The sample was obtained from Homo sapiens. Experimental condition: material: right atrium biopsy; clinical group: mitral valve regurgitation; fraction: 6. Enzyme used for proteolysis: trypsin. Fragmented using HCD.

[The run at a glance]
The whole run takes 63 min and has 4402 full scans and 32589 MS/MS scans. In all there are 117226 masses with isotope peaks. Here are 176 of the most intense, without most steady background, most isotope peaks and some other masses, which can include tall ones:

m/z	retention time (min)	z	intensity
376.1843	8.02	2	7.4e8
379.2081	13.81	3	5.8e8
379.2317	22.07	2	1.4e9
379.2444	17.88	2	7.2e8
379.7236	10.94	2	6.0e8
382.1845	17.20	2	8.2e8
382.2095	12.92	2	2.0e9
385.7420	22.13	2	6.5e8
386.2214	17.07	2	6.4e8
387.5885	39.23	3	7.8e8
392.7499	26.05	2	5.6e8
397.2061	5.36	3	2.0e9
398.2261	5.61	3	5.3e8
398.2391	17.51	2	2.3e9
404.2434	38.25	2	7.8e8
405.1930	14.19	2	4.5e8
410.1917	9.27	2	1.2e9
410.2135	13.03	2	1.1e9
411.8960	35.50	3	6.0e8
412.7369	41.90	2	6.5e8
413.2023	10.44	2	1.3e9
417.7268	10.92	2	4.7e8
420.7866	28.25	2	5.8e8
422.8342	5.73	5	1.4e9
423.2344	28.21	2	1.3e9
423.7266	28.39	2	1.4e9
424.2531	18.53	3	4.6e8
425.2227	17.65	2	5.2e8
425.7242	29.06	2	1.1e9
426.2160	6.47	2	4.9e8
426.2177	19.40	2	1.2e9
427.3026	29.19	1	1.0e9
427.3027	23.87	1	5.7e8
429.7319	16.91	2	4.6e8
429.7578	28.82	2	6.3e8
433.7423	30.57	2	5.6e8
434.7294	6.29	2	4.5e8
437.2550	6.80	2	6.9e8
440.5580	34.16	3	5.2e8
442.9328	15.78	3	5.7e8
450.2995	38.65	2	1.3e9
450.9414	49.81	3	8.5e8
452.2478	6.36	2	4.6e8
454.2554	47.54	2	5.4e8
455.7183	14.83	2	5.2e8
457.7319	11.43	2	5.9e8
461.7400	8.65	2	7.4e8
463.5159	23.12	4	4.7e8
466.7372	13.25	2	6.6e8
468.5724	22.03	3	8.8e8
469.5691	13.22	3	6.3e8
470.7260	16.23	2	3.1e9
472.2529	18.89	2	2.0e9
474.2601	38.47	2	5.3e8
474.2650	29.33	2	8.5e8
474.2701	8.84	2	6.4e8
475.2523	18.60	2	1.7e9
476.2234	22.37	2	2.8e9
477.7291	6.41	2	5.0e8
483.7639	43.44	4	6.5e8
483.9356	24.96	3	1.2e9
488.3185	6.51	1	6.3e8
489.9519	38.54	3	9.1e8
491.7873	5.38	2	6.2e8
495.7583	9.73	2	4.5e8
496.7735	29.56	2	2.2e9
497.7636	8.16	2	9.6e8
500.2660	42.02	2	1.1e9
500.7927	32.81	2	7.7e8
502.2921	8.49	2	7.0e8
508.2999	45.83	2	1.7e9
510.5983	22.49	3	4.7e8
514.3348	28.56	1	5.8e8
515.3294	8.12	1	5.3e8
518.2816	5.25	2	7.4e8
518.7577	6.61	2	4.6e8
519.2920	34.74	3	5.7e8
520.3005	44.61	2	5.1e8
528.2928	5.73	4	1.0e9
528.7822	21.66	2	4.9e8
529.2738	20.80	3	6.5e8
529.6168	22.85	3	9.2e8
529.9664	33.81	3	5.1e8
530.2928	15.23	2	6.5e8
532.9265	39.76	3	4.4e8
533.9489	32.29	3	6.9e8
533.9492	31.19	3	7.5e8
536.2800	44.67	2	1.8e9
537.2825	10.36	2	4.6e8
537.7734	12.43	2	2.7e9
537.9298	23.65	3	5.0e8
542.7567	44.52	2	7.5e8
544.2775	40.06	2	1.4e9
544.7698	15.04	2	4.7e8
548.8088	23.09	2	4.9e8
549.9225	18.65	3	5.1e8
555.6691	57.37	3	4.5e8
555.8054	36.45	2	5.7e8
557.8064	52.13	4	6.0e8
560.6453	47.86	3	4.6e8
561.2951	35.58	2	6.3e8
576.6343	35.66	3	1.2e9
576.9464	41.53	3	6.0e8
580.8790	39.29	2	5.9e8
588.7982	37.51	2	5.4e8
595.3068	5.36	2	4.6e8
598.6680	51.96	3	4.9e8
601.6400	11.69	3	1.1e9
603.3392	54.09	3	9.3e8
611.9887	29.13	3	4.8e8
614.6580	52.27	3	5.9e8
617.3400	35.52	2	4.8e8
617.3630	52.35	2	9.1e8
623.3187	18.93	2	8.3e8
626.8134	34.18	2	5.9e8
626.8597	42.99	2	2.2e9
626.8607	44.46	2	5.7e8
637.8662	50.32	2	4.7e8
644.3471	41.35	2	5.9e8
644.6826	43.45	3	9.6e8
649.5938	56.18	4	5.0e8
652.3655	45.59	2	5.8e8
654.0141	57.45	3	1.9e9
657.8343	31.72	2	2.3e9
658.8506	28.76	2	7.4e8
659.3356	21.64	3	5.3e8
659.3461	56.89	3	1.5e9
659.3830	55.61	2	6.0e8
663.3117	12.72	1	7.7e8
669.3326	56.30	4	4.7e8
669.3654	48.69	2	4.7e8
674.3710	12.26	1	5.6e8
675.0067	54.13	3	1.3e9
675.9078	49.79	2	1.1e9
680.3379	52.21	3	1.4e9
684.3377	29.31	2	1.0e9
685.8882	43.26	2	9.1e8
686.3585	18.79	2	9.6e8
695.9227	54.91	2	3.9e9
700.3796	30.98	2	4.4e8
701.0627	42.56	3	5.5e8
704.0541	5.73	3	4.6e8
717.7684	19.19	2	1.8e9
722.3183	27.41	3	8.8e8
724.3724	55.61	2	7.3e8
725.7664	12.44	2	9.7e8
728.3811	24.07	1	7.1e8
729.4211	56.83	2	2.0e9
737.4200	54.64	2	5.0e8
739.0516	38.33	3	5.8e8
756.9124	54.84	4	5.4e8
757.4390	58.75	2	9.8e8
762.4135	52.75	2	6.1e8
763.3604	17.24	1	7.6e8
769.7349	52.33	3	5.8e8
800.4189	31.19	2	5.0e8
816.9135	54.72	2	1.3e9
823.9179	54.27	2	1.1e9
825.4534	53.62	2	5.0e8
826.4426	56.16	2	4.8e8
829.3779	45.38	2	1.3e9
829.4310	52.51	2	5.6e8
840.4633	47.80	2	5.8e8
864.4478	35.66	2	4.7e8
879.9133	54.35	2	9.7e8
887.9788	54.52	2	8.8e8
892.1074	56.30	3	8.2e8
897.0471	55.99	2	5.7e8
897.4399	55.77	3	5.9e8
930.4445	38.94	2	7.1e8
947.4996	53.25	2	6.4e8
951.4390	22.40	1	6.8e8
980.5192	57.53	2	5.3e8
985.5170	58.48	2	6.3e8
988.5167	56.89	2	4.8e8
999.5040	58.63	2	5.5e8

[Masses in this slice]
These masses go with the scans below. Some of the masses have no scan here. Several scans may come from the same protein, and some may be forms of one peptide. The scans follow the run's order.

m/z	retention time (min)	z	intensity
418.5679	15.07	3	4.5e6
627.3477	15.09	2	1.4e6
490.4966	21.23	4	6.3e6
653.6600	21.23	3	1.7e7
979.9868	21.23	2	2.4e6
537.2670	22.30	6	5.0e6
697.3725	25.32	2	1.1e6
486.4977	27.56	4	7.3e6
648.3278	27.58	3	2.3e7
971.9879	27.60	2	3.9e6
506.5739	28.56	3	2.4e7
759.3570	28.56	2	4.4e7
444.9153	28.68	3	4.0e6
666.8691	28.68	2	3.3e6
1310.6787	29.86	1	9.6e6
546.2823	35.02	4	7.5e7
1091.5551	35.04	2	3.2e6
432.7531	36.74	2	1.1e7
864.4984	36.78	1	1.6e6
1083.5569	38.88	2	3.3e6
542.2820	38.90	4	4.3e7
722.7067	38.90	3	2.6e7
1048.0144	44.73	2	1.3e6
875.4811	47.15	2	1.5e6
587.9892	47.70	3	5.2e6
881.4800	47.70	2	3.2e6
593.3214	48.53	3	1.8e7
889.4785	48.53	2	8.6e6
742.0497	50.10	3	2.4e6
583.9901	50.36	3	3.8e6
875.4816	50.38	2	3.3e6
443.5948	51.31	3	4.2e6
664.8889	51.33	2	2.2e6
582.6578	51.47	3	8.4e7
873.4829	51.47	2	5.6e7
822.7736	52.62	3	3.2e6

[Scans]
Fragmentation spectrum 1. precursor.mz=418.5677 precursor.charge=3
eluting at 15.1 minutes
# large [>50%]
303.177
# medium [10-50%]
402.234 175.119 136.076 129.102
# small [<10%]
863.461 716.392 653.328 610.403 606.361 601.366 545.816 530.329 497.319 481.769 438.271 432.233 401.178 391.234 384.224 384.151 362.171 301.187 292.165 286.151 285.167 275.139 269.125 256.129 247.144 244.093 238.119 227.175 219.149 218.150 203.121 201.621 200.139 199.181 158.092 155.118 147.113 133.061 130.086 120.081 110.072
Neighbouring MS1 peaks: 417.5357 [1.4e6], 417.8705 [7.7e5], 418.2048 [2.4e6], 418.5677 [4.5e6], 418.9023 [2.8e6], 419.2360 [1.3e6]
First choice: YKVFDAKPSAK (confident, 99%)
Source protein: Heterogeneous nuclear ribonucleoprotein L-like (HNRNPLL, Q8WVV9)
Fragment ions: 129.102 [y1-H2O], 402.234 [y4], 136.076 [immonium Y], 716.392 [y7], 120.081 [immonium F], 863.461 [y8], 432.233 [y8++], 147.113 [y1], 292.165 [b2], 601.366 [y6], 301.187 [y6++], 130.086 [y1-NH3], 200.139 [y2-H2O], 384.224 [y4-H2O], 218.150 [y2], 481.769 [y9++], 391.234 [b3], 545.816 [y10++], 201.621 [y4++], 362.171 [int(VFD)], 238.119 [int(PSA-H2O)], 256.129 [int(PSA)], 275.139 [b2-NH3], 530.329 [y5], 653.328 [b5]

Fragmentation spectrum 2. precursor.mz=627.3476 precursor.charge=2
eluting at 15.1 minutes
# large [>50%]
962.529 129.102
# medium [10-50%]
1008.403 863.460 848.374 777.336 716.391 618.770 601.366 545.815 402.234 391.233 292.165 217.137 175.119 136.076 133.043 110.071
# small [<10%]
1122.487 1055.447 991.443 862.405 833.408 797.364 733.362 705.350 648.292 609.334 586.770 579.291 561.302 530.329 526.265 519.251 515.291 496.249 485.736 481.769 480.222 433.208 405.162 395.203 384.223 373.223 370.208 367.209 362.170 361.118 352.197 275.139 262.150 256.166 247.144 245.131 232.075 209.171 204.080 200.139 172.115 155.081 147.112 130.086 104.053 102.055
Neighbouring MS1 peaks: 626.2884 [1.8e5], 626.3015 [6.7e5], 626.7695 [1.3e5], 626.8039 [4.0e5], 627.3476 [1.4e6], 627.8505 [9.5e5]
The same neutral mass as scan 1, at another charge and at about the same time. The peaks in common include scan 1's y1, y4, y5, y6, y7, y8, y9++ and y10++.
First choice: YKVFDAKPSAK (confident, 99%)
Source protein: Heterogeneous nuclear ribonucleoprotein L-like (HNRNPLL, Q8WVV9)
Fragment ions: 129.102 [y1-H2O], 962.529 [y9], 863.460 [y8], 402.234 [y4], 292.165 [b2], 391.233 [b3], 601.366 [y6], 716.391 [y7], 545.815 [y10++], 136.076 [immonium Y], 200.139 [y2-H2O], 147.112 [y1], 433.208 [int(VFDA)], 275.139 [b2-NH3], 362.170 [int(VFD)], 530.329 [y5], 481.769 [y9++], 384.223 [y4-H2O], 130.086 [y1-NH3], 373.223 [b3-H2O]

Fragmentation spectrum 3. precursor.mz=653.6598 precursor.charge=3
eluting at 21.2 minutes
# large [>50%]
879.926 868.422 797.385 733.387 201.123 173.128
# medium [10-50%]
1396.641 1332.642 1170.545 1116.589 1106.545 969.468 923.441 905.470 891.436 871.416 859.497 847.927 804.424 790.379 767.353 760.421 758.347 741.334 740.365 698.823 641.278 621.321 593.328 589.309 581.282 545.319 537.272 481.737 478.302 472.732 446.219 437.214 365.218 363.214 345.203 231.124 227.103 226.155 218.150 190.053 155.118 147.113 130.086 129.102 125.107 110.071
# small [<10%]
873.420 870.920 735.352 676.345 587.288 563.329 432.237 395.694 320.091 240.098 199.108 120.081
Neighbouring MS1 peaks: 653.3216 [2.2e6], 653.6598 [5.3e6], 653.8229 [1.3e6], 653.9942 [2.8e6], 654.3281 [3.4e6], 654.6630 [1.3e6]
First choice: LSPKHPESNTAGM(ox)DIFAK (confident, 99%)
Source protein: Chloride intracellular channel protein 4 (CLIC4, Q9Y696)
Fragment ions: 797.385 [y7], 173.128 [a2], 201.123 [b2], 868.422 [y8], 733.387 [y7-CH4SO], 879.926 [y16++], 226.155 [int(PK)], 1396.641 [y13], 365.218 [y3], 545.319 [b5-H2O], 129.102 [y1-H2O], 804.424 [y8-CH4SO], 218.150 [y2], 847.927 [y16-CH4SO++], 147.113 [y1], 1332.642 [y13-CH4SO], 478.302 [y4], 110.071 [immonium H], 363.214 [int(PKH)], 767.353 [y14++], 969.468 [y9], 593.328 [y5], 1170.545 [y11], 698.823 [y13++], 130.086 [y1-NH3], 923.441 [y17++], 758.347 [y14-H2O++], 871.416 [b16++], 740.365 [y6], 741.334 [b14++], 1106.545 [y11-CH4SO], 227.103 [int(PE)], 905.470 [y9-CH4SO], 589.309 [int(PKHPE)], 537.272 [b10-H2O++], 563.329 [b5], 120.081 [immonium F], 735.352 [y14-CH4SO++], 320.091 [int(GM(ox)D)], 199.108 [int(PE-CO)], 676.345 [int(PKHPES)], 870.920 [y16-H2O++]

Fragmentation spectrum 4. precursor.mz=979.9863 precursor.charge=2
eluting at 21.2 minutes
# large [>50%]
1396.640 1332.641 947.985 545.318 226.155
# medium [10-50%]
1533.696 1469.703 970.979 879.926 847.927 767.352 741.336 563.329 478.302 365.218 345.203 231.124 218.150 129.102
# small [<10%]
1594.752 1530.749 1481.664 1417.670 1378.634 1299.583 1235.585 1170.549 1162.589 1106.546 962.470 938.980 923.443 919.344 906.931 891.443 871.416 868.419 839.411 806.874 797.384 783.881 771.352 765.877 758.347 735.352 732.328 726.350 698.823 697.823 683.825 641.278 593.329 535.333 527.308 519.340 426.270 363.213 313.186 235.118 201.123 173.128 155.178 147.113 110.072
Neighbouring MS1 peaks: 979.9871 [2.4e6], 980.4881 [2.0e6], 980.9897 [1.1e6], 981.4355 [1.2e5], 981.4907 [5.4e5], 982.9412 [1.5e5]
Same neutral mass as scan 3, in a different charge state and at about the same time. The peaks in common include that scan's y7, y8, y11, y13, y13++, y14++, y16++ and y17++.
First choice: LSPKHPESNTAGM(ox)DIFAK (confident, 99%)
Source protein: Chloride intracellular channel protein 4 (CLIC4, Q9Y696)
Fragment ions: 1396.640 [y13], 545.318 [b5-H2O], 1332.641 [y13-CH4SO], 226.155 [int(PK)], 947.985 [precursor-CH4SO++], 879.926 [y16++], 847.927 [y16-CH4SO++], 767.352 [y14++], 365.218 [y3], 563.329 [b5], 970.979 [precursor-H2O++], 1533.696 [y14], 478.302 [y4], 1469.703 [y14-CH4SO], 129.102 [y1-H2O], 741.336 [b14++], 218.150 [y2], 735.352 [y14-CH4SO++], 363.213 [int(PKH)], 758.347 [y14-H2O++], 797.384 [y7], 147.113 [y1], 871.416 [b16++], 110.072 [immonium H], 1170.549 [y11], 313.186 [int(SPK)], 1481.664 [b14], 1299.583 [y12], 891.443 [y17-CH4SO++], 906.931 [b17++], 923.443 [y17++], 1417.670 [b14-CH4SO], 1594.752 [b15], 1106.546 [y11-CH4SO], 732.328 [b14-H2O++], 1378.634 [y13-H2O], 698.823 [y13++], 593.329 [y5], 1162.589 [b11], 868.419 [y8], 1530.749 [b15-CH4SO], 426.270 [b4], 201.123 [b2], 683.825 [b13++], 235.118 [int(HP)], 173.128 [a2], 1235.585 [y12-CH4SO], 535.333 [a5]

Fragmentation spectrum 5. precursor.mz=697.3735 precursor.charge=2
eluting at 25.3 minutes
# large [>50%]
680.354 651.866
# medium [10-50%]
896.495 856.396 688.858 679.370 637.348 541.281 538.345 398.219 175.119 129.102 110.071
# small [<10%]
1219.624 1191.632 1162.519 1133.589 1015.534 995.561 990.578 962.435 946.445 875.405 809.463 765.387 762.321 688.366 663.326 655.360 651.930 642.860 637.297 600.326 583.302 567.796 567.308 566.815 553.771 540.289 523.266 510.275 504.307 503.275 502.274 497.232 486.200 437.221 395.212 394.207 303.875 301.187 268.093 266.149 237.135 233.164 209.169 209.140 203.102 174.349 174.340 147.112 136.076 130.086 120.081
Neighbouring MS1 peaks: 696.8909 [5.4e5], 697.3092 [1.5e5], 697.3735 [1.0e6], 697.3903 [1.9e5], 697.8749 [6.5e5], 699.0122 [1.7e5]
First choice: not identified

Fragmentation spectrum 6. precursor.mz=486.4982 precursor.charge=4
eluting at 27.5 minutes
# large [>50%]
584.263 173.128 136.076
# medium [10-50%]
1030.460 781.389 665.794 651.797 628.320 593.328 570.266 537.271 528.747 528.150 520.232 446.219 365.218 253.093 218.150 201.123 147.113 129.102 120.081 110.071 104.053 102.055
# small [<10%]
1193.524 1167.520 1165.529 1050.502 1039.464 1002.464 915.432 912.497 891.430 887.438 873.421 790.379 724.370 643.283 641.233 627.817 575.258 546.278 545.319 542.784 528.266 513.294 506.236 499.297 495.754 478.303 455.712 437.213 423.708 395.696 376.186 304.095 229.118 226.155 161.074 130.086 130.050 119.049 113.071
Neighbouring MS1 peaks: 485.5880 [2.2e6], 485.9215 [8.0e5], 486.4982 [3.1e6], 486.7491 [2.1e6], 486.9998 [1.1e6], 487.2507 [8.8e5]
Against scan 3, the neutral mass is about 15.99 Da lighter. Shared peaks include scan 3's b2, y1, y2, y3, y4 and y5. Moved by the same mass: scan 3's y6 to 724.370, y7 to 781.389.
First choice: LSPKHPESNTAGMDIFAK (confident, 99%)
Source protein: Chloride intracellular channel protein 4 (CLIC4, Q9Y696)
Fragment ions: 173.128 [a2], 781.389 [y7], 110.071 [immonium H], 129.102 [y1-H2O], 201.123 [b2], 593.328 [y5], 102.055 [immonium E], 365.218 [y3], 218.150 [y2], 147.113 [y1], 120.081 [immonium F], 104.053 [immonium M], 537.271 [b10-H2O++], 546.278 [b10++], 304.095 [int(GMD)], 478.303 [y4], 495.754 [b9++], 130.086 [y1-NH3], 545.319 [b5-H2O], 724.370 [y6], 376.186 [int(DIF)]

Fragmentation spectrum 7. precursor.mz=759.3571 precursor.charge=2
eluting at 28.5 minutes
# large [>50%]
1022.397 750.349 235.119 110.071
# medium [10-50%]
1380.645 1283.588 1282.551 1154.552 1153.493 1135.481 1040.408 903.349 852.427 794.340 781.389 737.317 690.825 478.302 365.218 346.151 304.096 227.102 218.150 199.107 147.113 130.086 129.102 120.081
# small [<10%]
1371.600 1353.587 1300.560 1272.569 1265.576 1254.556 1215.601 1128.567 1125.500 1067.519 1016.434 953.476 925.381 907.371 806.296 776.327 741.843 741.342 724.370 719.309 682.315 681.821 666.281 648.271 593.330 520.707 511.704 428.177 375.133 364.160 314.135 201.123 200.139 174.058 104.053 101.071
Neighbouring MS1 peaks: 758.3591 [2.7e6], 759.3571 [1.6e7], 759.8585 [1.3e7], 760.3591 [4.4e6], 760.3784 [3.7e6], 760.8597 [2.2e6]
Compared with scan 6, the neutral mass is about 425.26 Da lighter. Recurring here: scan 6's y1, y2, y3, y4, y5, y6 and y7.
First choice: HPESNTAGMDIFAK (confident, 99%)
Source protein: Chloride intracellular channel protein 4 (CLIC4, Q9Y696)
Fragment ions: 750.349 [precursor-H2O++], 235.119 [b2], 110.071 [immonium H], 1022.397 [b10-H2O], 1040.408 [b10], 120.081 [immonium F], 218.150 [y2], 346.151 [b3-H2O], 1154.552 [y11], 365.218 [y3], 690.825 [y13++], 1283.588 [y12], 147.113 [y1], 1380.645 [y13], 1135.481 [b11-H2O], 129.102 [y1-H2O], 478.302 [y4], 1153.493 [b11], 781.389 [y7], 227.102 [int(PE)], 1282.551 [b12-H2O], 130.086 [y1-NH3], 852.427 [y8], 794.340 [b8], 304.096 [int(GMD)], 199.107 [int(PE-CO)], 737.317 [b7], 953.476 [y9], 1353.587 [b13-H2O], 1300.560 [b12], 511.704 [b10-H2O++], 1371.600 [b13], 593.330 [y5], 681.821 [y13-H2O++], 200.139 [y2-H2O], 682.315 [y13-NH3++], 776.327 [b8-H2O], 1265.576 [y12-H2O], 719.309 [b7-H2O], 1067.519 [y10], 201.123 [y2-NH3], 104.053 [immonium M], 314.135 [int(PES)], 666.281 [b6], 925.381 [b9], 520.707 [b10++], 364.160 [b3], 907.371 [b9-H2O], 375.133 [int(AGMD)], 724.370 [y6], 648.271 [b6-H2O], 1125.500 [a11], 428.177 [int(PESN)], 1272.569 [a12]

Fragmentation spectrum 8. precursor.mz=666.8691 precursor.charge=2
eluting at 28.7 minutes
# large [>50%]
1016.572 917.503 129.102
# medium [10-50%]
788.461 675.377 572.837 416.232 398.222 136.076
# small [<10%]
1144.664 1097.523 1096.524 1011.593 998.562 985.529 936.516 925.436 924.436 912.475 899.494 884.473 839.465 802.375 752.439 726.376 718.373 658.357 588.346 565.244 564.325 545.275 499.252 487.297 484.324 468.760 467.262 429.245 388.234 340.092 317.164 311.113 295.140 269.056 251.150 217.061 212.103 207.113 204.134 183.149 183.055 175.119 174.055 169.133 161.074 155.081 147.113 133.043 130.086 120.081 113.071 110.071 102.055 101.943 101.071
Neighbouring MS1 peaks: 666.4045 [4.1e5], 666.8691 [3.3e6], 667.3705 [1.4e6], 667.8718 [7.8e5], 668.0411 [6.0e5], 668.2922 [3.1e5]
First choice: GMKVELSTVNVR (confident, 99%)
Source protein: Small ribosomal subunit protein mS31 (MRPS31, Q92665)
Fragment ions: 917.503 [y8], 1016.572 [y9], 788.461 [y7], 675.377 [y6], 416.232 [b4], 572.837 [y10++], 398.222 [b4-H2O], 175.119 [y1], 588.346 [y5], 545.275 [b5], 1144.664 [y10], 317.164 [b3], 388.234 [y3], 899.494 [y8-H2O], 658.357 [b6], 161.074 [a2], 487.297 [y4], 564.325 [y10-NH3++], 998.562 [y9-H2O], 102.055 [immonium E]

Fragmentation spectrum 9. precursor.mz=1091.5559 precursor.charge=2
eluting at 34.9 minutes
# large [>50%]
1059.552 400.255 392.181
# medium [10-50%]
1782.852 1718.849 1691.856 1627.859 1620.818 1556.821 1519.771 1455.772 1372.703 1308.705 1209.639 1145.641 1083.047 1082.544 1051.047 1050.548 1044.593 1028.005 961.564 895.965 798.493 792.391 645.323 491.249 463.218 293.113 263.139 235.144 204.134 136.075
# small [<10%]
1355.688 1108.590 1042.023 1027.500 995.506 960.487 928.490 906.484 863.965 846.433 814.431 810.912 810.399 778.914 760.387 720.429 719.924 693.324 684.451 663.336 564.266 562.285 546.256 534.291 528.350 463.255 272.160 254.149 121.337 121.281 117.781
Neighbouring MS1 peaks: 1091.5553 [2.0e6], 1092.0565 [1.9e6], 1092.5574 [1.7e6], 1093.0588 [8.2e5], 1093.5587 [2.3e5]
First choice: VYEVATFYTM(ox)YNRKPVGK (confident, 99%)
Source protein: NADH dehydrogenase [ubiquinone] flavoprotein 2, mitochondrial (NDUFV2, P19404)
Fragment ions: 1059.552 [precursor-CH4SO++], 392.181 [b3], 400.255 [y4], 263.139 [b2], 235.144 [a2], 1308.705 [y11-CH4SO], 1372.703 [y11], 1083.047 [precursor-NH3++], 1556.821 [y13-CH4SO], 1620.818 [y13], 1209.639 [y10], 1145.641 [y10-CH4SO], 1627.859 [y14-CH4SO], 1691.856 [y14], 1455.772 [y12-CH4SO], 1519.771 [y12], 463.218 [int(YEVA)], 491.249 [b4], 1718.849 [b14-CH4SO], 136.075 [immonium Y], 961.564 [y8], 1082.544 [precursor-H2O++], 293.113 [int(YE)], 1782.852 [b14], 204.134 [y2], 798.493 [y7], 645.323 [b6-H2O], 1044.593 [y9-CH4SO], 895.965 [y15++], 792.391 [b7-H2O], 960.487 [y16++], 846.433 [y14++], 528.350 [y5], 684.451 [y6], 562.285 [b5], 810.912 [y13++], 928.490 [y16-CH4SO++], 863.965 [y15-CH4SO++], 663.336 [b6], 1108.590 [y9], 778.914 [y13-CH4SO++], 814.431 [y14-CH4SO++], 463.255 [a4], 810.399 [b7], 1042.023 [y17++], 254.149 [int(PVG)], 272.160 [int(VAT)], 534.291 [a5], 760.387 [y12++]

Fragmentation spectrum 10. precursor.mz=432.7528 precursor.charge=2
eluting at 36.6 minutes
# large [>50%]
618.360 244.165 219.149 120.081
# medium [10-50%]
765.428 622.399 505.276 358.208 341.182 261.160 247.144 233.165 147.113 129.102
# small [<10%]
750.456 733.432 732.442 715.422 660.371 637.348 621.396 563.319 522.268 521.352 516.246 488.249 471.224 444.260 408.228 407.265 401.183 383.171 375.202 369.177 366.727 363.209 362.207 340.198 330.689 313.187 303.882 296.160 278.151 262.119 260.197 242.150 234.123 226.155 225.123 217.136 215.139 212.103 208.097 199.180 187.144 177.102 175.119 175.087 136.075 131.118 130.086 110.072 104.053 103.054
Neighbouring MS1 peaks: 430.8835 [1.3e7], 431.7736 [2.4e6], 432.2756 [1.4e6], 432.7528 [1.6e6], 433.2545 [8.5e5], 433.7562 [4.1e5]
First choice: VFIFNPK (confident, 99%)
Source protein: Kelch-like protein 41 (KLHL41, O60662)
Fragment ions: 120.081 [immonium F], 618.360 [y5], 244.165 [y2], 219.149 [a2], 765.428 [y6], 505.276 [y4], 358.208 [y3], 247.144 [b2], 233.165 [int(FI-CO)], 261.160 [int(FI)], 147.113 [y1], 129.102 [y1-H2O], 341.182 [y3-NH3], 226.155 [y2-H2O], 375.202 [int(IFN)], 262.119 [int(FN)], 488.249 [y4-NH3], 130.086 [y1-NH3], 408.228 [int(FIF)], 522.268 [int(FIFN)], 234.123 [int(FN-CO)], 340.198 [y3-H2O], 212.103 [int(NP)]

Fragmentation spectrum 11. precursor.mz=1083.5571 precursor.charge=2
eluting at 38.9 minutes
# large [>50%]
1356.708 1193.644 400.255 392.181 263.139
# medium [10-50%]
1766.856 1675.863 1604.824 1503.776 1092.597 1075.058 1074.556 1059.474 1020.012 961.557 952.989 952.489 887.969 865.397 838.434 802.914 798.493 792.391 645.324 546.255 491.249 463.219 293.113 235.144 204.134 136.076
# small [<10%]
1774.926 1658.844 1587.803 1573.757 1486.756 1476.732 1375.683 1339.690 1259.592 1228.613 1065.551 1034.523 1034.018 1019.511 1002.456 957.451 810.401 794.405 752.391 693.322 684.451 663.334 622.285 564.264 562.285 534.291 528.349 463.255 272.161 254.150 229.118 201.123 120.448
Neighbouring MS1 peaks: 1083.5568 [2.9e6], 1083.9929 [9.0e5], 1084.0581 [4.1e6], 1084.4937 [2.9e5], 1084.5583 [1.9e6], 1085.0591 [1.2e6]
Against scan 9, the neutral mass is about 16.00 Da lighter. Recurring here: that scan's b6, b7, y2, y4, y5, y6, y7 and y8. Shifted by that mass: scan 9's b14 to 1766.856, y9 to 1092.597, y10 to 1193.644, y11 to 1356.708, y12 to 1503.776.
First choice: VYEVATFYTMYNRKPVGK (confident, 99%)
Source protein: NADH dehydrogenase [ubiquinone] flavoprotein 2, mitochondrial (NDUFV2, P19404)
Fragment ions: 392.181 [b3], 1356.708 [y11], 263.139 [b2], 1193.644 [y10], 400.255 [y4], 1604.824 [y13], 235.144 [a2], 1675.863 [y14], 1503.776 [y12], 1092.597 [y9], 961.557 [y8], 1075.058 [precursor-H2O++ M+1], 1766.856 [b14], 463.219 [int(YEVA)], 136.076 [immonium Y], 293.113 [int(YE)], 491.249 [b4], 798.493 [y7], 952.989 [y16++ M+1], 887.969 [y15++], 204.134 [y2], 1074.556 [precursor-H2O++], 645.324 [b6-H2O], 838.434 [y14++], 802.914 [y13++], 792.391 [b7-H2O], 952.489 [y16++], 562.285 [b5], 1034.523 [y17++ M+1], 684.451 [y6], 463.255 [a4], 528.349 [y5], 1774.926 [y15], 1339.690 [y11-NH3], 752.391 [y12++], 254.150 [int(PVG)], 663.334 [b6], 1034.018 [y17++], 1658.844 [y14-NH3], 1587.803 [y13-NH3], 794.405 [y13-NH3++], 201.123 [int(EV-CO)], 810.401 [b7], 534.291 [a5], 229.118 [int(EV)], 272.161 [int(VAT)], 1486.756 [y12-NH3]

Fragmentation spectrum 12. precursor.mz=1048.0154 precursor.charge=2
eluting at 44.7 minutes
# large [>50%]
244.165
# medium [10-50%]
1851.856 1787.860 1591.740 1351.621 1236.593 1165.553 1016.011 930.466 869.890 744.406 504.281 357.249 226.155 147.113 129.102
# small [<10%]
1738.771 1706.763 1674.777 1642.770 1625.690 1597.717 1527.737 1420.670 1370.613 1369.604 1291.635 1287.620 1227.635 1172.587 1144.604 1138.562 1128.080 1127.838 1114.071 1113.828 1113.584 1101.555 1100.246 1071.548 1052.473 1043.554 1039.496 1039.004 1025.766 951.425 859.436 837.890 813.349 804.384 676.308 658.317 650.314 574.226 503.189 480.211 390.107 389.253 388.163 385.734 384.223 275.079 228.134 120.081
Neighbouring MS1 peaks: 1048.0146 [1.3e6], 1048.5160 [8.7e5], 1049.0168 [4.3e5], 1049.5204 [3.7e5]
First choice: KFLDGNEM(ox)TLADC(cam)NLLPK (confident, 99%)
Source protein: Chloride intracellular channel protein 4 (CLIC4, Q9Y696)
Fragment ions: 244.165 [y2], 1016.011 [precursor-CH4SO++], 129.102 [y1-H2O], 504.281 [b4], 1851.856 [b16], 869.890 [b15++], 226.155 [y2-H2O], 930.466 [y8], 357.249 [y3], 1787.860 [b16-CH4SO], 1165.553 [b10], 1236.593 [b11], 147.113 [y1], 744.406 [y6], 1351.621 [b12], 1591.740 [y14], 1039.496 [precursor-NH3++], 228.134 [int(NL)], 1144.604 [y10], 859.436 [y7], 1527.737 [y14-CH4SO], 1052.473 [b9], 1738.771 [b15], 813.349 [b14++], 676.308 [b12++], 389.253 [b3], 804.384 [b7], 1043.554 [y9], 1101.555 [b10-CH4SO], 1625.690 [b14], 390.107 [int(DC(cam)N)], 1291.635 [y11], 951.425 [b8], 120.081 [immonium F], 658.317 [b6-NH3], 1227.635 [y11-CH4SO], 1642.770 [y15-CH4SO], 1287.620 [b12-CH4SO], 1039.004 [precursor-H2O++], 503.189 [int(DC(cam)NL)], 275.079 [int(C(cam)N)], 1172.587 [b11-CH4SO], 1706.763 [y15], 1420.670 [y12], 388.163 [int(C(cam)NL)], 1674.777 [b15-CH4SO]

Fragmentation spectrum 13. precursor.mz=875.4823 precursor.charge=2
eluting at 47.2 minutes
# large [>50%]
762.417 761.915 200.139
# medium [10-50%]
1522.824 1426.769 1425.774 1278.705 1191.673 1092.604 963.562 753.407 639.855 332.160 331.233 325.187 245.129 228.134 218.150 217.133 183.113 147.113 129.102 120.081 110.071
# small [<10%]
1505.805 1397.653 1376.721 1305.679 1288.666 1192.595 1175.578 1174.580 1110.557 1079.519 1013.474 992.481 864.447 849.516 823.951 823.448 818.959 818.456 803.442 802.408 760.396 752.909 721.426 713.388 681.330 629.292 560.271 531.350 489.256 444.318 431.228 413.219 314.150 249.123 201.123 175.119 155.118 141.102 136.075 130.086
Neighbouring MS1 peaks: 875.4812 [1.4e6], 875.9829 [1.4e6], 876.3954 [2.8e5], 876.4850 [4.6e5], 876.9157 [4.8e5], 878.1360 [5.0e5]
First choice: NLPFSVENKW(kyn)SLLAK (fairly confident, 90%)
Source protein: Cytochrome c oxidase subunit 7C, mitochondrial (COX7C, P15954)
Fragment ions: 762.417 [y13++ M+1], 200.139 [a2], 761.915 [y13++], 1522.824 [y13], 217.133 [int(PF-CO)], 129.102 [y1-H2O], 1278.705 [y11], 1092.604 [y9], 218.150 [y2], 228.134 [b2], 147.113 [y1], 332.160 [int(PFS)], 963.562 [y8], 245.129 [int(PF)], 639.855 [y11++], 753.407 [y13-NH3++], 1191.673 [y10], 325.187 [b3], 1426.769 [y12 M+1], 120.081 [immonium F], 331.233 [y3], 1425.774 [y12], 130.086 [y1-NH3], 314.150 [int(PFS-H2O)], 721.426 [y6], 713.388 [y12++], 531.350 [y5], 752.909 [y13-H2O++], 560.271 [int(PFSVE)], 818.959 [y14++ M+1], 201.123 [y2-NH3], 849.516 [y7], 818.456 [y14++], 431.228 [int(PFSV)], 1505.805 [y13-NH3], 444.318 [y4]

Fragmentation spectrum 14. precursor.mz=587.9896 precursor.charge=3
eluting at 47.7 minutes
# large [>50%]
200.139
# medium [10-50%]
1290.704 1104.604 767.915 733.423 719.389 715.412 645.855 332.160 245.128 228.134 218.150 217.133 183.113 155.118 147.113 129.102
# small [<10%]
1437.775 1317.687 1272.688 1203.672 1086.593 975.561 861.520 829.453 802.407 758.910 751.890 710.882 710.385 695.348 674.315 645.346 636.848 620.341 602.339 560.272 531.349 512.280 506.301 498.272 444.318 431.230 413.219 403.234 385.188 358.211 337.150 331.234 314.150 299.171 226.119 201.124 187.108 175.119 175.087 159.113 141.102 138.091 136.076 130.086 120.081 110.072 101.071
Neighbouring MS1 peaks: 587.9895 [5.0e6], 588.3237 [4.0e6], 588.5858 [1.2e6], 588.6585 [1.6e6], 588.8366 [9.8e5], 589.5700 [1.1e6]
Against scan 13, this peptide measures about 12.00 Da heavier. The peaks in common include scan 13's b2, y1, y2, y3, y4 and y5. Shifted by that mass: that scan's y6 to 733.423, y7 to 861.520, y8 to 975.561, y9 to 1104.604, y10 to 1203.672.
First choice: NLPFSVENKW(ox)SLLAK (fairly confident, 90%)
Source protein: Cytochrome c oxidase subunit 7C, mitochondrial (COX7C, P15954)
Fragment ions: 200.139 [a2], 217.133 [int(PF-CO)], 767.915 [y13++], 715.412 [y6-H2O], 129.102 [y1-H2O], 218.150 [y2], 228.134 [b2], 645.855 [y11++], 245.128 [int(PF)], 332.160 [int(PFS)], 147.113 [y1], 719.389 [y12++], 1290.704 [y11], 1104.604 [y9], 733.423 [y6], 120.081 [immonium F], 975.561 [y8], 512.280 [y13+++], 531.349 [y5], 331.234 [y3], 130.086 [y1-NH3], 758.910 [y13-H2O++], 314.150 [int(PFS-H2O)], 1203.672 [y10], 560.272 [int(PFSVE)], 159.113 [int(SV-CO)], 861.520 [y7], 444.318 [y4], 187.108 [int(SV)], 431.230 [int(PFSV)], 602.339 [y10++], 358.211 [y6-H2O++], 674.315 [int(PFSVEN)], 1437.775 [y12], 710.882 [y12-NH3++], 1086.593 [y9-H2O], 636.848 [y11-H2O++], 1272.688 [y11-H2O], 710.385 [y12-H2O++], 201.124 [y2-NH3]

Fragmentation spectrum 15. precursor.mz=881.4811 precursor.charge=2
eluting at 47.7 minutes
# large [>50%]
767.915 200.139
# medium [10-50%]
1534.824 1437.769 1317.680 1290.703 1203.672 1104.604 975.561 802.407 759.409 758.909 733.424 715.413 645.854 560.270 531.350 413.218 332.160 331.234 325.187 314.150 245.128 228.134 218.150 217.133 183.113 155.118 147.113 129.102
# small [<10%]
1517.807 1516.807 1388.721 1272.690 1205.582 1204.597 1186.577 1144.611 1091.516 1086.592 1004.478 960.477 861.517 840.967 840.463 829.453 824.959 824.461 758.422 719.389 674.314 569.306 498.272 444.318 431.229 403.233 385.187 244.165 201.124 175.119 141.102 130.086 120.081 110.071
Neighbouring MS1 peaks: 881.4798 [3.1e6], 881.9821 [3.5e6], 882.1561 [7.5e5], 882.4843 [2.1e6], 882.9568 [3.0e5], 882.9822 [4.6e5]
Same neutral mass as scan 14, at another charge and at about the same time. Recurring here: scan 14's y8, y9, y10, y11, y11++, y12, y12++ and y13++.
First choice: NLPFSVENKW(ox)SLLAK (fairly confident, 90%)
Source protein: Cytochrome c oxidase subunit 7C, mitochondrial (COX7C, P15954)
Fragment ions: 200.139 [a2], 767.915 [y13++], 1534.824 [y13], 217.133 [int(PF-CO)], 715.413 [y6-H2O], 218.150 [y2], 1290.703 [y11], 1104.604 [y9], 245.128 [int(PF)], 332.160 [int(PFS)], 228.134 [b2], 129.102 [y1-H2O], 975.561 [y8], 147.113 [y1], 325.187 [b3], 759.409 [y13-NH3++], 331.234 [y3], 1203.672 [y10], 758.909 [y13-H2O++], 645.854 [y11++], 314.150 [int(PFS-H2O)], 1437.769 [y12], 560.270 [int(PFSVE)], 531.350 [y5], 733.424 [y6], 130.086 [y1-NH3], 719.389 [y12++], 861.517 [y7], 674.314 [int(PFSVEN)], 1517.807 [y13-NH3], 120.081 [immonium F], 444.318 [y4], 1516.807 [y13-H2O], 431.229 [int(PFSV)], 824.959 [y14++ M+1], 1086.592 [y9-H2O], 1272.690 [y11-H2O], 201.124 [y2-NH3], 824.461 [y14++]

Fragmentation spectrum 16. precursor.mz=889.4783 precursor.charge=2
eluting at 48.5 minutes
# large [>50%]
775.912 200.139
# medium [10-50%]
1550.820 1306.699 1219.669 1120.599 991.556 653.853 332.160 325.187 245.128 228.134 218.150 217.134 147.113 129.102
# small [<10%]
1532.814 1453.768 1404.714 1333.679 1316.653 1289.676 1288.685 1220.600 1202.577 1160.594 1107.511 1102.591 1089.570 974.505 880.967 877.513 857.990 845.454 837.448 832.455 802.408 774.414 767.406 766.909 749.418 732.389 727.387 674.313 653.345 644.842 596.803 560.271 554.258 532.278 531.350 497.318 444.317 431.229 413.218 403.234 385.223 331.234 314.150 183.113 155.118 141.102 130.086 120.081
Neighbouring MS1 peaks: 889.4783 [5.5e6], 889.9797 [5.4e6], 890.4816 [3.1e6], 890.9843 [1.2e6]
Compared with scan 15, the neutral mass is about 15.99 Da heavier. Shared peaks include scan 15's b2, b3, y1, y2, y3, y4 and y5. Moved by the same mass: scan 15's y6 to 749.418, y7 to 877.513, y8 to 991.556, y9 to 1120.599, y10 to 1219.669.
First choice: NLPFSVENKW(diox)SLLAK (fairly confident, 90%)
Source protein: Cytochrome c oxidase subunit 7C, mitochondrial (COX7C, P15954)
Fragment ions: 775.912 [y13++], 200.139 [a2], 1550.820 [y13], 1120.599 [y9], 1306.699 [y11], 217.134 [int(PF-CO)], 218.150 [y2], 332.160 [int(PFS)], 245.128 [int(PF)], 991.556 [y8], 228.134 [b2], 653.853 [y11++], 129.102 [y1-H2O], 147.113 [y1], 1219.669 [y10], 325.187 [b3], 1453.768 [y12], 727.387 [y12++], 767.406 [y13-NH3++], 331.234 [y3], 314.150 [int(PFS-H2O)], 766.909 [y13-H2O++], 749.418 [y6], 560.271 [int(PFSVE)], 130.086 [y1-NH3], 877.513 [y7], 732.389 [y6-NH3], 832.455 [y14++], 531.350 [y5], 120.081 [immonium F], 431.229 [int(PFSV)], 674.313 [int(PFSVEN)], 1102.591 [y9-H2O], 880.967 [precursor-NH3++], 1532.814 [y13-H2O], 532.278 [int(W(diox)SLL)], 644.842 [y11-H2O++], 1289.676 [y11-NH3], 1288.685 [y11-H2O], 444.317 [y4]

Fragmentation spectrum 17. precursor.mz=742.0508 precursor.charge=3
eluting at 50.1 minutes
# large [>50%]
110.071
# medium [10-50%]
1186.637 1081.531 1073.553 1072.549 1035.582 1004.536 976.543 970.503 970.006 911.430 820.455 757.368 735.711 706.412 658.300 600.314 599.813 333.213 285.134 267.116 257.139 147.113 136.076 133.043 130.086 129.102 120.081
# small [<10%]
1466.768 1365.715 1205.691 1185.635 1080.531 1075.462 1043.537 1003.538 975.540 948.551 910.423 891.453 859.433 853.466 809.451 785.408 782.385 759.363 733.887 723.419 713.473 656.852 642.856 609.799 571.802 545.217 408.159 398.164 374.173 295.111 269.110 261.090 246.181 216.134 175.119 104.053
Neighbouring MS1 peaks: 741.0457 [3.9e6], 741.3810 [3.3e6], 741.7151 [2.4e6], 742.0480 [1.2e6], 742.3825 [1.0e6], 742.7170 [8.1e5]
First choice: HFMELVTC(cam)GLSKNPYLSVK as its M+1 isotope (confident, 99%)
Source protein: Small ribosomal subunit protein mS31 (MRPS31, Q92665)
Fragment ions: 110.071 [immonium H], 129.102 [y1-H2O], 285.134 [b2], 147.113 [y1], 257.139 [a2], 706.412 [y6], 757.368 [b6], 120.081 [immonium F], 136.076 [immonium Y], 658.300 [b5], 1035.582 [y9], 820.455 [y7], 130.086 [y1-NH3], 970.503 [y17++ M+1], 333.213 [y3], 735.711 [precursor-H2O+++], 133.043 [immonium C(cam)], 970.006 [y17++], 1205.691 [y11], 759.363 [b13++], 216.134 [int(SK)], 398.164 [b3-H2O], 1466.768 [y13], 545.217 [b4], 948.551 [y8], 246.181 [y2], 1043.537 [y18++], 1365.715 [y12], 1075.462 [b9], 374.173 [int(MEL)], 104.053 [immonium M], 261.090 [int(ME)], 408.159 [int(FME)], 733.887 [y13++]

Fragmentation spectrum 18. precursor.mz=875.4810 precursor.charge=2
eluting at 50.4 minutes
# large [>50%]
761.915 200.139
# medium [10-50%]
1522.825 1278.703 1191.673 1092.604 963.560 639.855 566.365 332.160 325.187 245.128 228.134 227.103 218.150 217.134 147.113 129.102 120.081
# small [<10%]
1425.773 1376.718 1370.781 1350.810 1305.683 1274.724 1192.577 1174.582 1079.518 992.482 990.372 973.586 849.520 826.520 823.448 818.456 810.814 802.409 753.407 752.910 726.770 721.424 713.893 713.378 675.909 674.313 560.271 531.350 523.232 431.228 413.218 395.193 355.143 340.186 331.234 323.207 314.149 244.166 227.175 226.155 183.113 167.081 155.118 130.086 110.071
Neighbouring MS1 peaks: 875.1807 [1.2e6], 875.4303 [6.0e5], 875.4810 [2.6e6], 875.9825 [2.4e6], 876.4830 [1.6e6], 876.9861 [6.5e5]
Same precursor as scan 13, but 3 min later. Shared peaks include that scan's y9, y10, y11, y11++, y12, y13, y13++ and y14++.
First choice: NLPFSVENKW(kyn)SLLAK (fairly confident, 90%)
Source protein: Cytochrome c oxidase subunit 7C, mitochondrial (COX7C, P15954)
Fragment ions: 761.915 [y13++], 200.139 [a2], 1522.825 [y13], 1278.703 [y11], 1092.604 [y9], 217.134 [int(PF-CO)], 218.150 [y2], 245.128 [int(PF)], 228.134 [b2], 129.102 [y1-H2O], 332.160 [int(PFS)], 120.081 [immonium F], 1191.673 [y10], 639.855 [y11++], 147.113 [y1], 963.560 [y8], 325.187 [b3], 1425.773 [y12], 753.407 [y13-NH3++], 752.910 [y13-H2O++], 331.234 [y3], 721.424 [y6], 314.149 [int(PFS-H2O)], 849.520 [y7], 130.086 [y1-NH3], 560.271 [int(PFSVE)], 531.350 [y5], 818.456 [y14++], 431.228 [int(PFSV)], 227.175 [int(LL)], 674.313 [int(PFSVEN)]

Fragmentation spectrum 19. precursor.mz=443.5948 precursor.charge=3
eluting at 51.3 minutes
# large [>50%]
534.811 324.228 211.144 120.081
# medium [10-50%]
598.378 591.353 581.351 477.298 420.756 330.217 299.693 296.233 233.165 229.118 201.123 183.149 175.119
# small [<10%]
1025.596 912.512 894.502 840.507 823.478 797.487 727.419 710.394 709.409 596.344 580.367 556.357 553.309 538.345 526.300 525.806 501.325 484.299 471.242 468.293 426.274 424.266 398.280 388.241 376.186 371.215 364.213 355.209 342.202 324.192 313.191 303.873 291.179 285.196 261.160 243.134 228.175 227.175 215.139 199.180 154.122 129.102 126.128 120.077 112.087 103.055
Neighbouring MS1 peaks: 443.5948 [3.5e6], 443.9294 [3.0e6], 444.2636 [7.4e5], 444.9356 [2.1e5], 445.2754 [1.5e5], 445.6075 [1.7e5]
First choice: FLDLLEPLGRR (confident, 99%)
Source protein: Spectrin beta chain, erythrocytic (SPTB, P11277)
Fragment ions: 120.081 [immonium F], 211.144 [int(PL)], 534.811 [y9++], 477.298 [y8++], 233.165 [a2], 299.693 [y5++], 183.149 [int(PL-CO)], 591.353 [y10++], 229.118 [int(LD)], 598.378 [y5], 581.351 [y5-NH3], 420.756 [y7++], 175.119 [y1], 201.123 [int(LD-CO)], 342.202 [int(LDL)], 261.160 [b2], 710.394 [y6-NH3], 364.213 [y6++], 727.419 [y6], 376.186 [b3], 199.180 [int(LL-CO)], 526.300 [y9-NH3++], 823.478 [y7-NH3], 243.134 [int(LE)], 355.209 [y6-H2O++], 424.266 [int(PLGR)], 227.175 [int(LL)], 291.179 [y5-NH3++], 525.806 [y9-H2O++], 840.507 [y7], 215.139 [int(LE-CO)], 112.087 [immonium R-NH3], 388.241 [y3], 371.215 [y3-NH3], 471.242 [int(DLLE)], 484.299 [y4-NH3], 709.409 [y6-H2O], 501.325 [y4], 468.293 [y8-H2O++]

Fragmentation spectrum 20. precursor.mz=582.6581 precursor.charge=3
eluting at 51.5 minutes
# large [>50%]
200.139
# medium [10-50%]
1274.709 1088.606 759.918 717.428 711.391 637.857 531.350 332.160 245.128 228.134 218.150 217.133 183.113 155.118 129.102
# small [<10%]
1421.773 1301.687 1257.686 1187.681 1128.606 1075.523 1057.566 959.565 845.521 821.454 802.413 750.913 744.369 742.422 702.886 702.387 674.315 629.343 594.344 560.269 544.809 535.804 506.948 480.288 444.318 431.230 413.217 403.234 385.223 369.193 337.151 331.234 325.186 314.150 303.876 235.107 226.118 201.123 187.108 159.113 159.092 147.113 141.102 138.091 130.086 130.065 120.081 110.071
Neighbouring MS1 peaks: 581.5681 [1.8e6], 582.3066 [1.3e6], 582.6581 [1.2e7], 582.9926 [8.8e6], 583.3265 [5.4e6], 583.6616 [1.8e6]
Against scan 18, this peptide measures about 3.99 Da lighter. The peaks in common include that scan's b2, b3, y1, y2, y3 and y5. Moved by the same mass: that scan's y6 to 717.428, y7 to 845.521, y8 to 959.565, y9 to 1088.606, y10 to 1187.681.
First choice: NLPFSVENKWSLLAK (confident, 99%)
Source protein: Cytochrome c oxidase subunit 7C, mitochondrial (COX7C, P15954)
Fragment ions: 200.139 [a2], 759.918 [y13++], 217.133 [int(PF-CO)], 218.150 [y2], 637.857 [y11++], 1274.709 [y11], 711.391 [y12++], 245.128 [int(PF)], 228.134 [b2], 129.102 [y1-H2O], 717.428 [y6], 1088.606 [y9], 332.160 [int(PFS)], 531.350 [y5], 147.113 [y1], 959.565 [y8], 331.234 [y3], 506.948 [y13+++], 120.081 [immonium F], 1187.681 [y10], 130.086 [y1-NH3], 314.150 [int(PFS-H2O)], 159.092 [immonium W], 1421.773 [y12], 845.521 [y7], 159.113 [int(SV-CO)], 750.913 [y13-H2O++], 560.269 [int(PFSVE)], 629.343 [y11-NH3++], 594.344 [y10++], 187.108 [int(SV)], 201.123 [y2-NH3], 444.318 [y4], 702.886 [y12-NH3++], 235.107 [int(FS)], 674.315 [int(PFSVEN)], 431.230 [int(PFSV)], 1257.686 [y11-NH3], 544.809 [y9++], 480.288 [y8++], 535.804 [y9-H2O++], 702.387 [y12-H2O++], 325.186 [b3]

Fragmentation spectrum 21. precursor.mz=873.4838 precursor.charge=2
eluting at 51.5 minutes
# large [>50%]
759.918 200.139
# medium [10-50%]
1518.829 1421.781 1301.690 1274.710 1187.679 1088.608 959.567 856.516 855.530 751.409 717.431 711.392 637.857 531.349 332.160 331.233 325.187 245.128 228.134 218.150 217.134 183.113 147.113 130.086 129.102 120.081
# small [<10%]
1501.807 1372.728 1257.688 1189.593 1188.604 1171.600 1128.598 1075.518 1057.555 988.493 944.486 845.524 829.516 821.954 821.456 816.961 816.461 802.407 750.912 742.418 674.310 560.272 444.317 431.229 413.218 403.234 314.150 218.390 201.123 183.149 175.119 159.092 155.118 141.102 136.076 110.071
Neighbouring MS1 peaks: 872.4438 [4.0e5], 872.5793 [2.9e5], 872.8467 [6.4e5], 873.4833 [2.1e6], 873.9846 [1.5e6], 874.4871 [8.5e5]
Same neutral mass as scan 20, in a different charge state and at about the same time. The peaks in common include scan 20's y8, y9, y10, y11, y11++, y12, y12++ and y13++.
First choice: NLPFSVENKWSLLAK (confident, 99%)
Source protein: Cytochrome c oxidase subunit 7C, mitochondrial (COX7C, P15954)
Fragment ions: 759.918 [y13++], 200.139 [a2], 1518.829 [y13], 1274.710 [y11], 217.134 [int(PF-CO)], 218.150 [y2], 1088.608 [y9], 129.102 [y1-H2O], 245.128 [int(PF)], 147.113 [y1], 332.160 [int(PFS)], 228.134 [b2], 120.081 [immonium F], 325.187 [b3], 959.567 [y8], 331.233 [y3], 717.431 [y6], 1187.679 [y10], 637.857 [y11++], 1421.781 [y12], 711.392 [y12++], 751.409 [y13-NH3++], 531.349 [y5], 130.086 [y1-NH3], 314.150 [int(PFS-H2O)], 845.524 [y7], 750.912 [y13-H2O++], 560.272 [int(PFSVE)], 816.961 [y14++ M+1], 444.317 [y4], 674.310 [int(PFSVEN)], 201.123 [y2-NH3], 1501.807 [y13-NH3], 1257.688 [y11-NH3], 816.461 [y14++], 159.092 [immonium W], 431.229 [int(PFSV)]

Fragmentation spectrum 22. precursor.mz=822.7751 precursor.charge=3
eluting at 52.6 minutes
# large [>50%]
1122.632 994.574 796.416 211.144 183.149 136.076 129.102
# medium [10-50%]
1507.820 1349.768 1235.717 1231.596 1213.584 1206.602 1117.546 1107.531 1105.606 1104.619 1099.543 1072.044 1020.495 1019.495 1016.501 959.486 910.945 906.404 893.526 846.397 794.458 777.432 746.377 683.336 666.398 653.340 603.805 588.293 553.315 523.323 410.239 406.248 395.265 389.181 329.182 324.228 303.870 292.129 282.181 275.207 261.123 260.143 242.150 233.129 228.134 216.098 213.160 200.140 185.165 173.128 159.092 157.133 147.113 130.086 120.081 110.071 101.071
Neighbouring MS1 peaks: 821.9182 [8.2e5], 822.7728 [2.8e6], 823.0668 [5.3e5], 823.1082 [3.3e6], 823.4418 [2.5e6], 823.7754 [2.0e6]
First choice: LPLAQSADYGTNLQTVQLFMKK (fairly confident, 95%)
Source protein: Spectrin beta chain, erythrocytic (SPTB, P11277)
Fragment ions: 994.574 [y8], 136.076 [immonium Y], 211.144 [b2], 1122.632 [y9], 129.102 [y1-H2O], 796.416 [b8], 183.149 [a2], 553.315 [y4], 794.458 [y6], 893.526 [y7], 282.181 [int(PLA)], 101.071 [immonium Q], 1231.596 [b12], 1105.606 [y9-NH3], 120.081 [immonium F], 1016.501 [b10], 666.398 [y5], 406.248 [y3], 410.239 [int(PLAQ)], 1235.717 [y10], 147.113 [y1], 275.207 [y2], 395.265 [b4], 1099.543 [b11-H2O], 228.134 [int(NL)], 216.098 [int(QS)], 523.323 [b5], 959.486 [b9], 242.150 [int(LQ)], 324.228 [b3], 200.140 [int(NL-CO)], 1349.768 [y11], 1507.820 [y13], 329.182 [int(TNL)], 1104.619 [y9-H2O], 777.432 [y6-NH3], 1117.546 [b11], 1213.584 [b12-H2O], 1072.044 [y19++], 130.086 [y1-NH3], 260.143 [int(MK)]

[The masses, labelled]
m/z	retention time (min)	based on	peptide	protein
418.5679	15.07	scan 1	YKVFDAKPSAK	HNRNPLL
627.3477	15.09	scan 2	YKVFDAKPSAK	HNRNPLL
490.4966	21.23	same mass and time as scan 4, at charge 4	LSPKHPESNTAGM(ox)DIFAK	CLIC4
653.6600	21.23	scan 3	LSPKHPESNTAGM(ox)DIFAK	CLIC4
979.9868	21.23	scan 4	LSPKHPESNTAGM(ox)DIFAK	CLIC4
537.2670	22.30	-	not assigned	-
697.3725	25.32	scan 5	not assigned	-
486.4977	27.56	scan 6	LSPKHPESNTAGMDIFAK	CLIC4
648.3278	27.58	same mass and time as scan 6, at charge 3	LSPKHPESNTAGMDIFAK	CLIC4
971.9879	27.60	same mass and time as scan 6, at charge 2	LSPKHPESNTAGMDIFAK	CLIC4
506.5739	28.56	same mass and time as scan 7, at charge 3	HPESNTAGMDIFAK	CLIC4
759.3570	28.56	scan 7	HPESNTAGMDIFAK	CLIC4
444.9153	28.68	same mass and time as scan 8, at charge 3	GMKVELSTVNVR	MRPS31
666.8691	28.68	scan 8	GMKVELSTVNVR	MRPS31
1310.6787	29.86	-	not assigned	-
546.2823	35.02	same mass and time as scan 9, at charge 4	VYEVATFYTM(ox)YNRKPVGK	NDUFV2
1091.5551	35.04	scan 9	VYEVATFYTM(ox)YNRKPVGK	NDUFV2
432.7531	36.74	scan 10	VFIFNPK	KLHL41
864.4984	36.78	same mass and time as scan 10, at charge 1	VFIFNPK	KLHL41
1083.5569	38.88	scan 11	VYEVATFYTMYNRKPVGK	NDUFV2
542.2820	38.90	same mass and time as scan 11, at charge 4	VYEVATFYTMYNRKPVGK	NDUFV2
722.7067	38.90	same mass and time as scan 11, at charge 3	VYEVATFYTMYNRKPVGK	NDUFV2
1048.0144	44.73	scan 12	KFLDGNEM(ox)TLADC(cam)NLLPK	CLIC4
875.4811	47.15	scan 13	NLPFSVENKW(kyn)SLLAK	COX7C
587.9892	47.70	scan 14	NLPFSVENKW(ox)SLLAK	COX7C
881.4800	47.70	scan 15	NLPFSVENKW(ox)SLLAK	COX7C
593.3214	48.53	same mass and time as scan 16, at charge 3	NLPFSVENKW(diox)SLLAK	COX7C
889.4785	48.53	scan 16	NLPFSVENKW(diox)SLLAK	COX7C
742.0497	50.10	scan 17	HFMELVTC(cam)GLSKNPYLSVK as its M+1 isotope	MRPS31
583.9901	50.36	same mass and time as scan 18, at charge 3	NLPFSVENKW(kyn)SLLAK	COX7C
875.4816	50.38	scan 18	NLPFSVENKW(kyn)SLLAK	COX7C
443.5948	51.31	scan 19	FLDLLEPLGRR	SPTB
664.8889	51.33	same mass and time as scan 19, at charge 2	FLDLLEPLGRR	SPTB
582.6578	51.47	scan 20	NLPFSVENKWSLLAK	COX7C
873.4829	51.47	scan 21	NLPFSVENKWSLLAK	COX7C
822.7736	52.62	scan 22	LPLAQSADYGTNLQTVQLFMKK	SPTB

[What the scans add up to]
- Scans 3, 4, 6, 7 and 12: 3 peptides of Chloride intracellular channel protein 4 (CLIC4, Q9Y696). These scans cover residues 107-124 and 177-194 of its 253 residues.
- Scans 8 and 17: 2 peptides of Small ribosomal subunit protein mS31 (MRPS31, Q92665). These scans cover residues 105-116 and 349-367 of its 395 residues.
- Scans 19 and 22: 2 peptides of Spectrin beta chain, erythrocytic (SPTB, P11277). These scans cover residues 1460-1470 and 1498-1519 of its 2137 residues.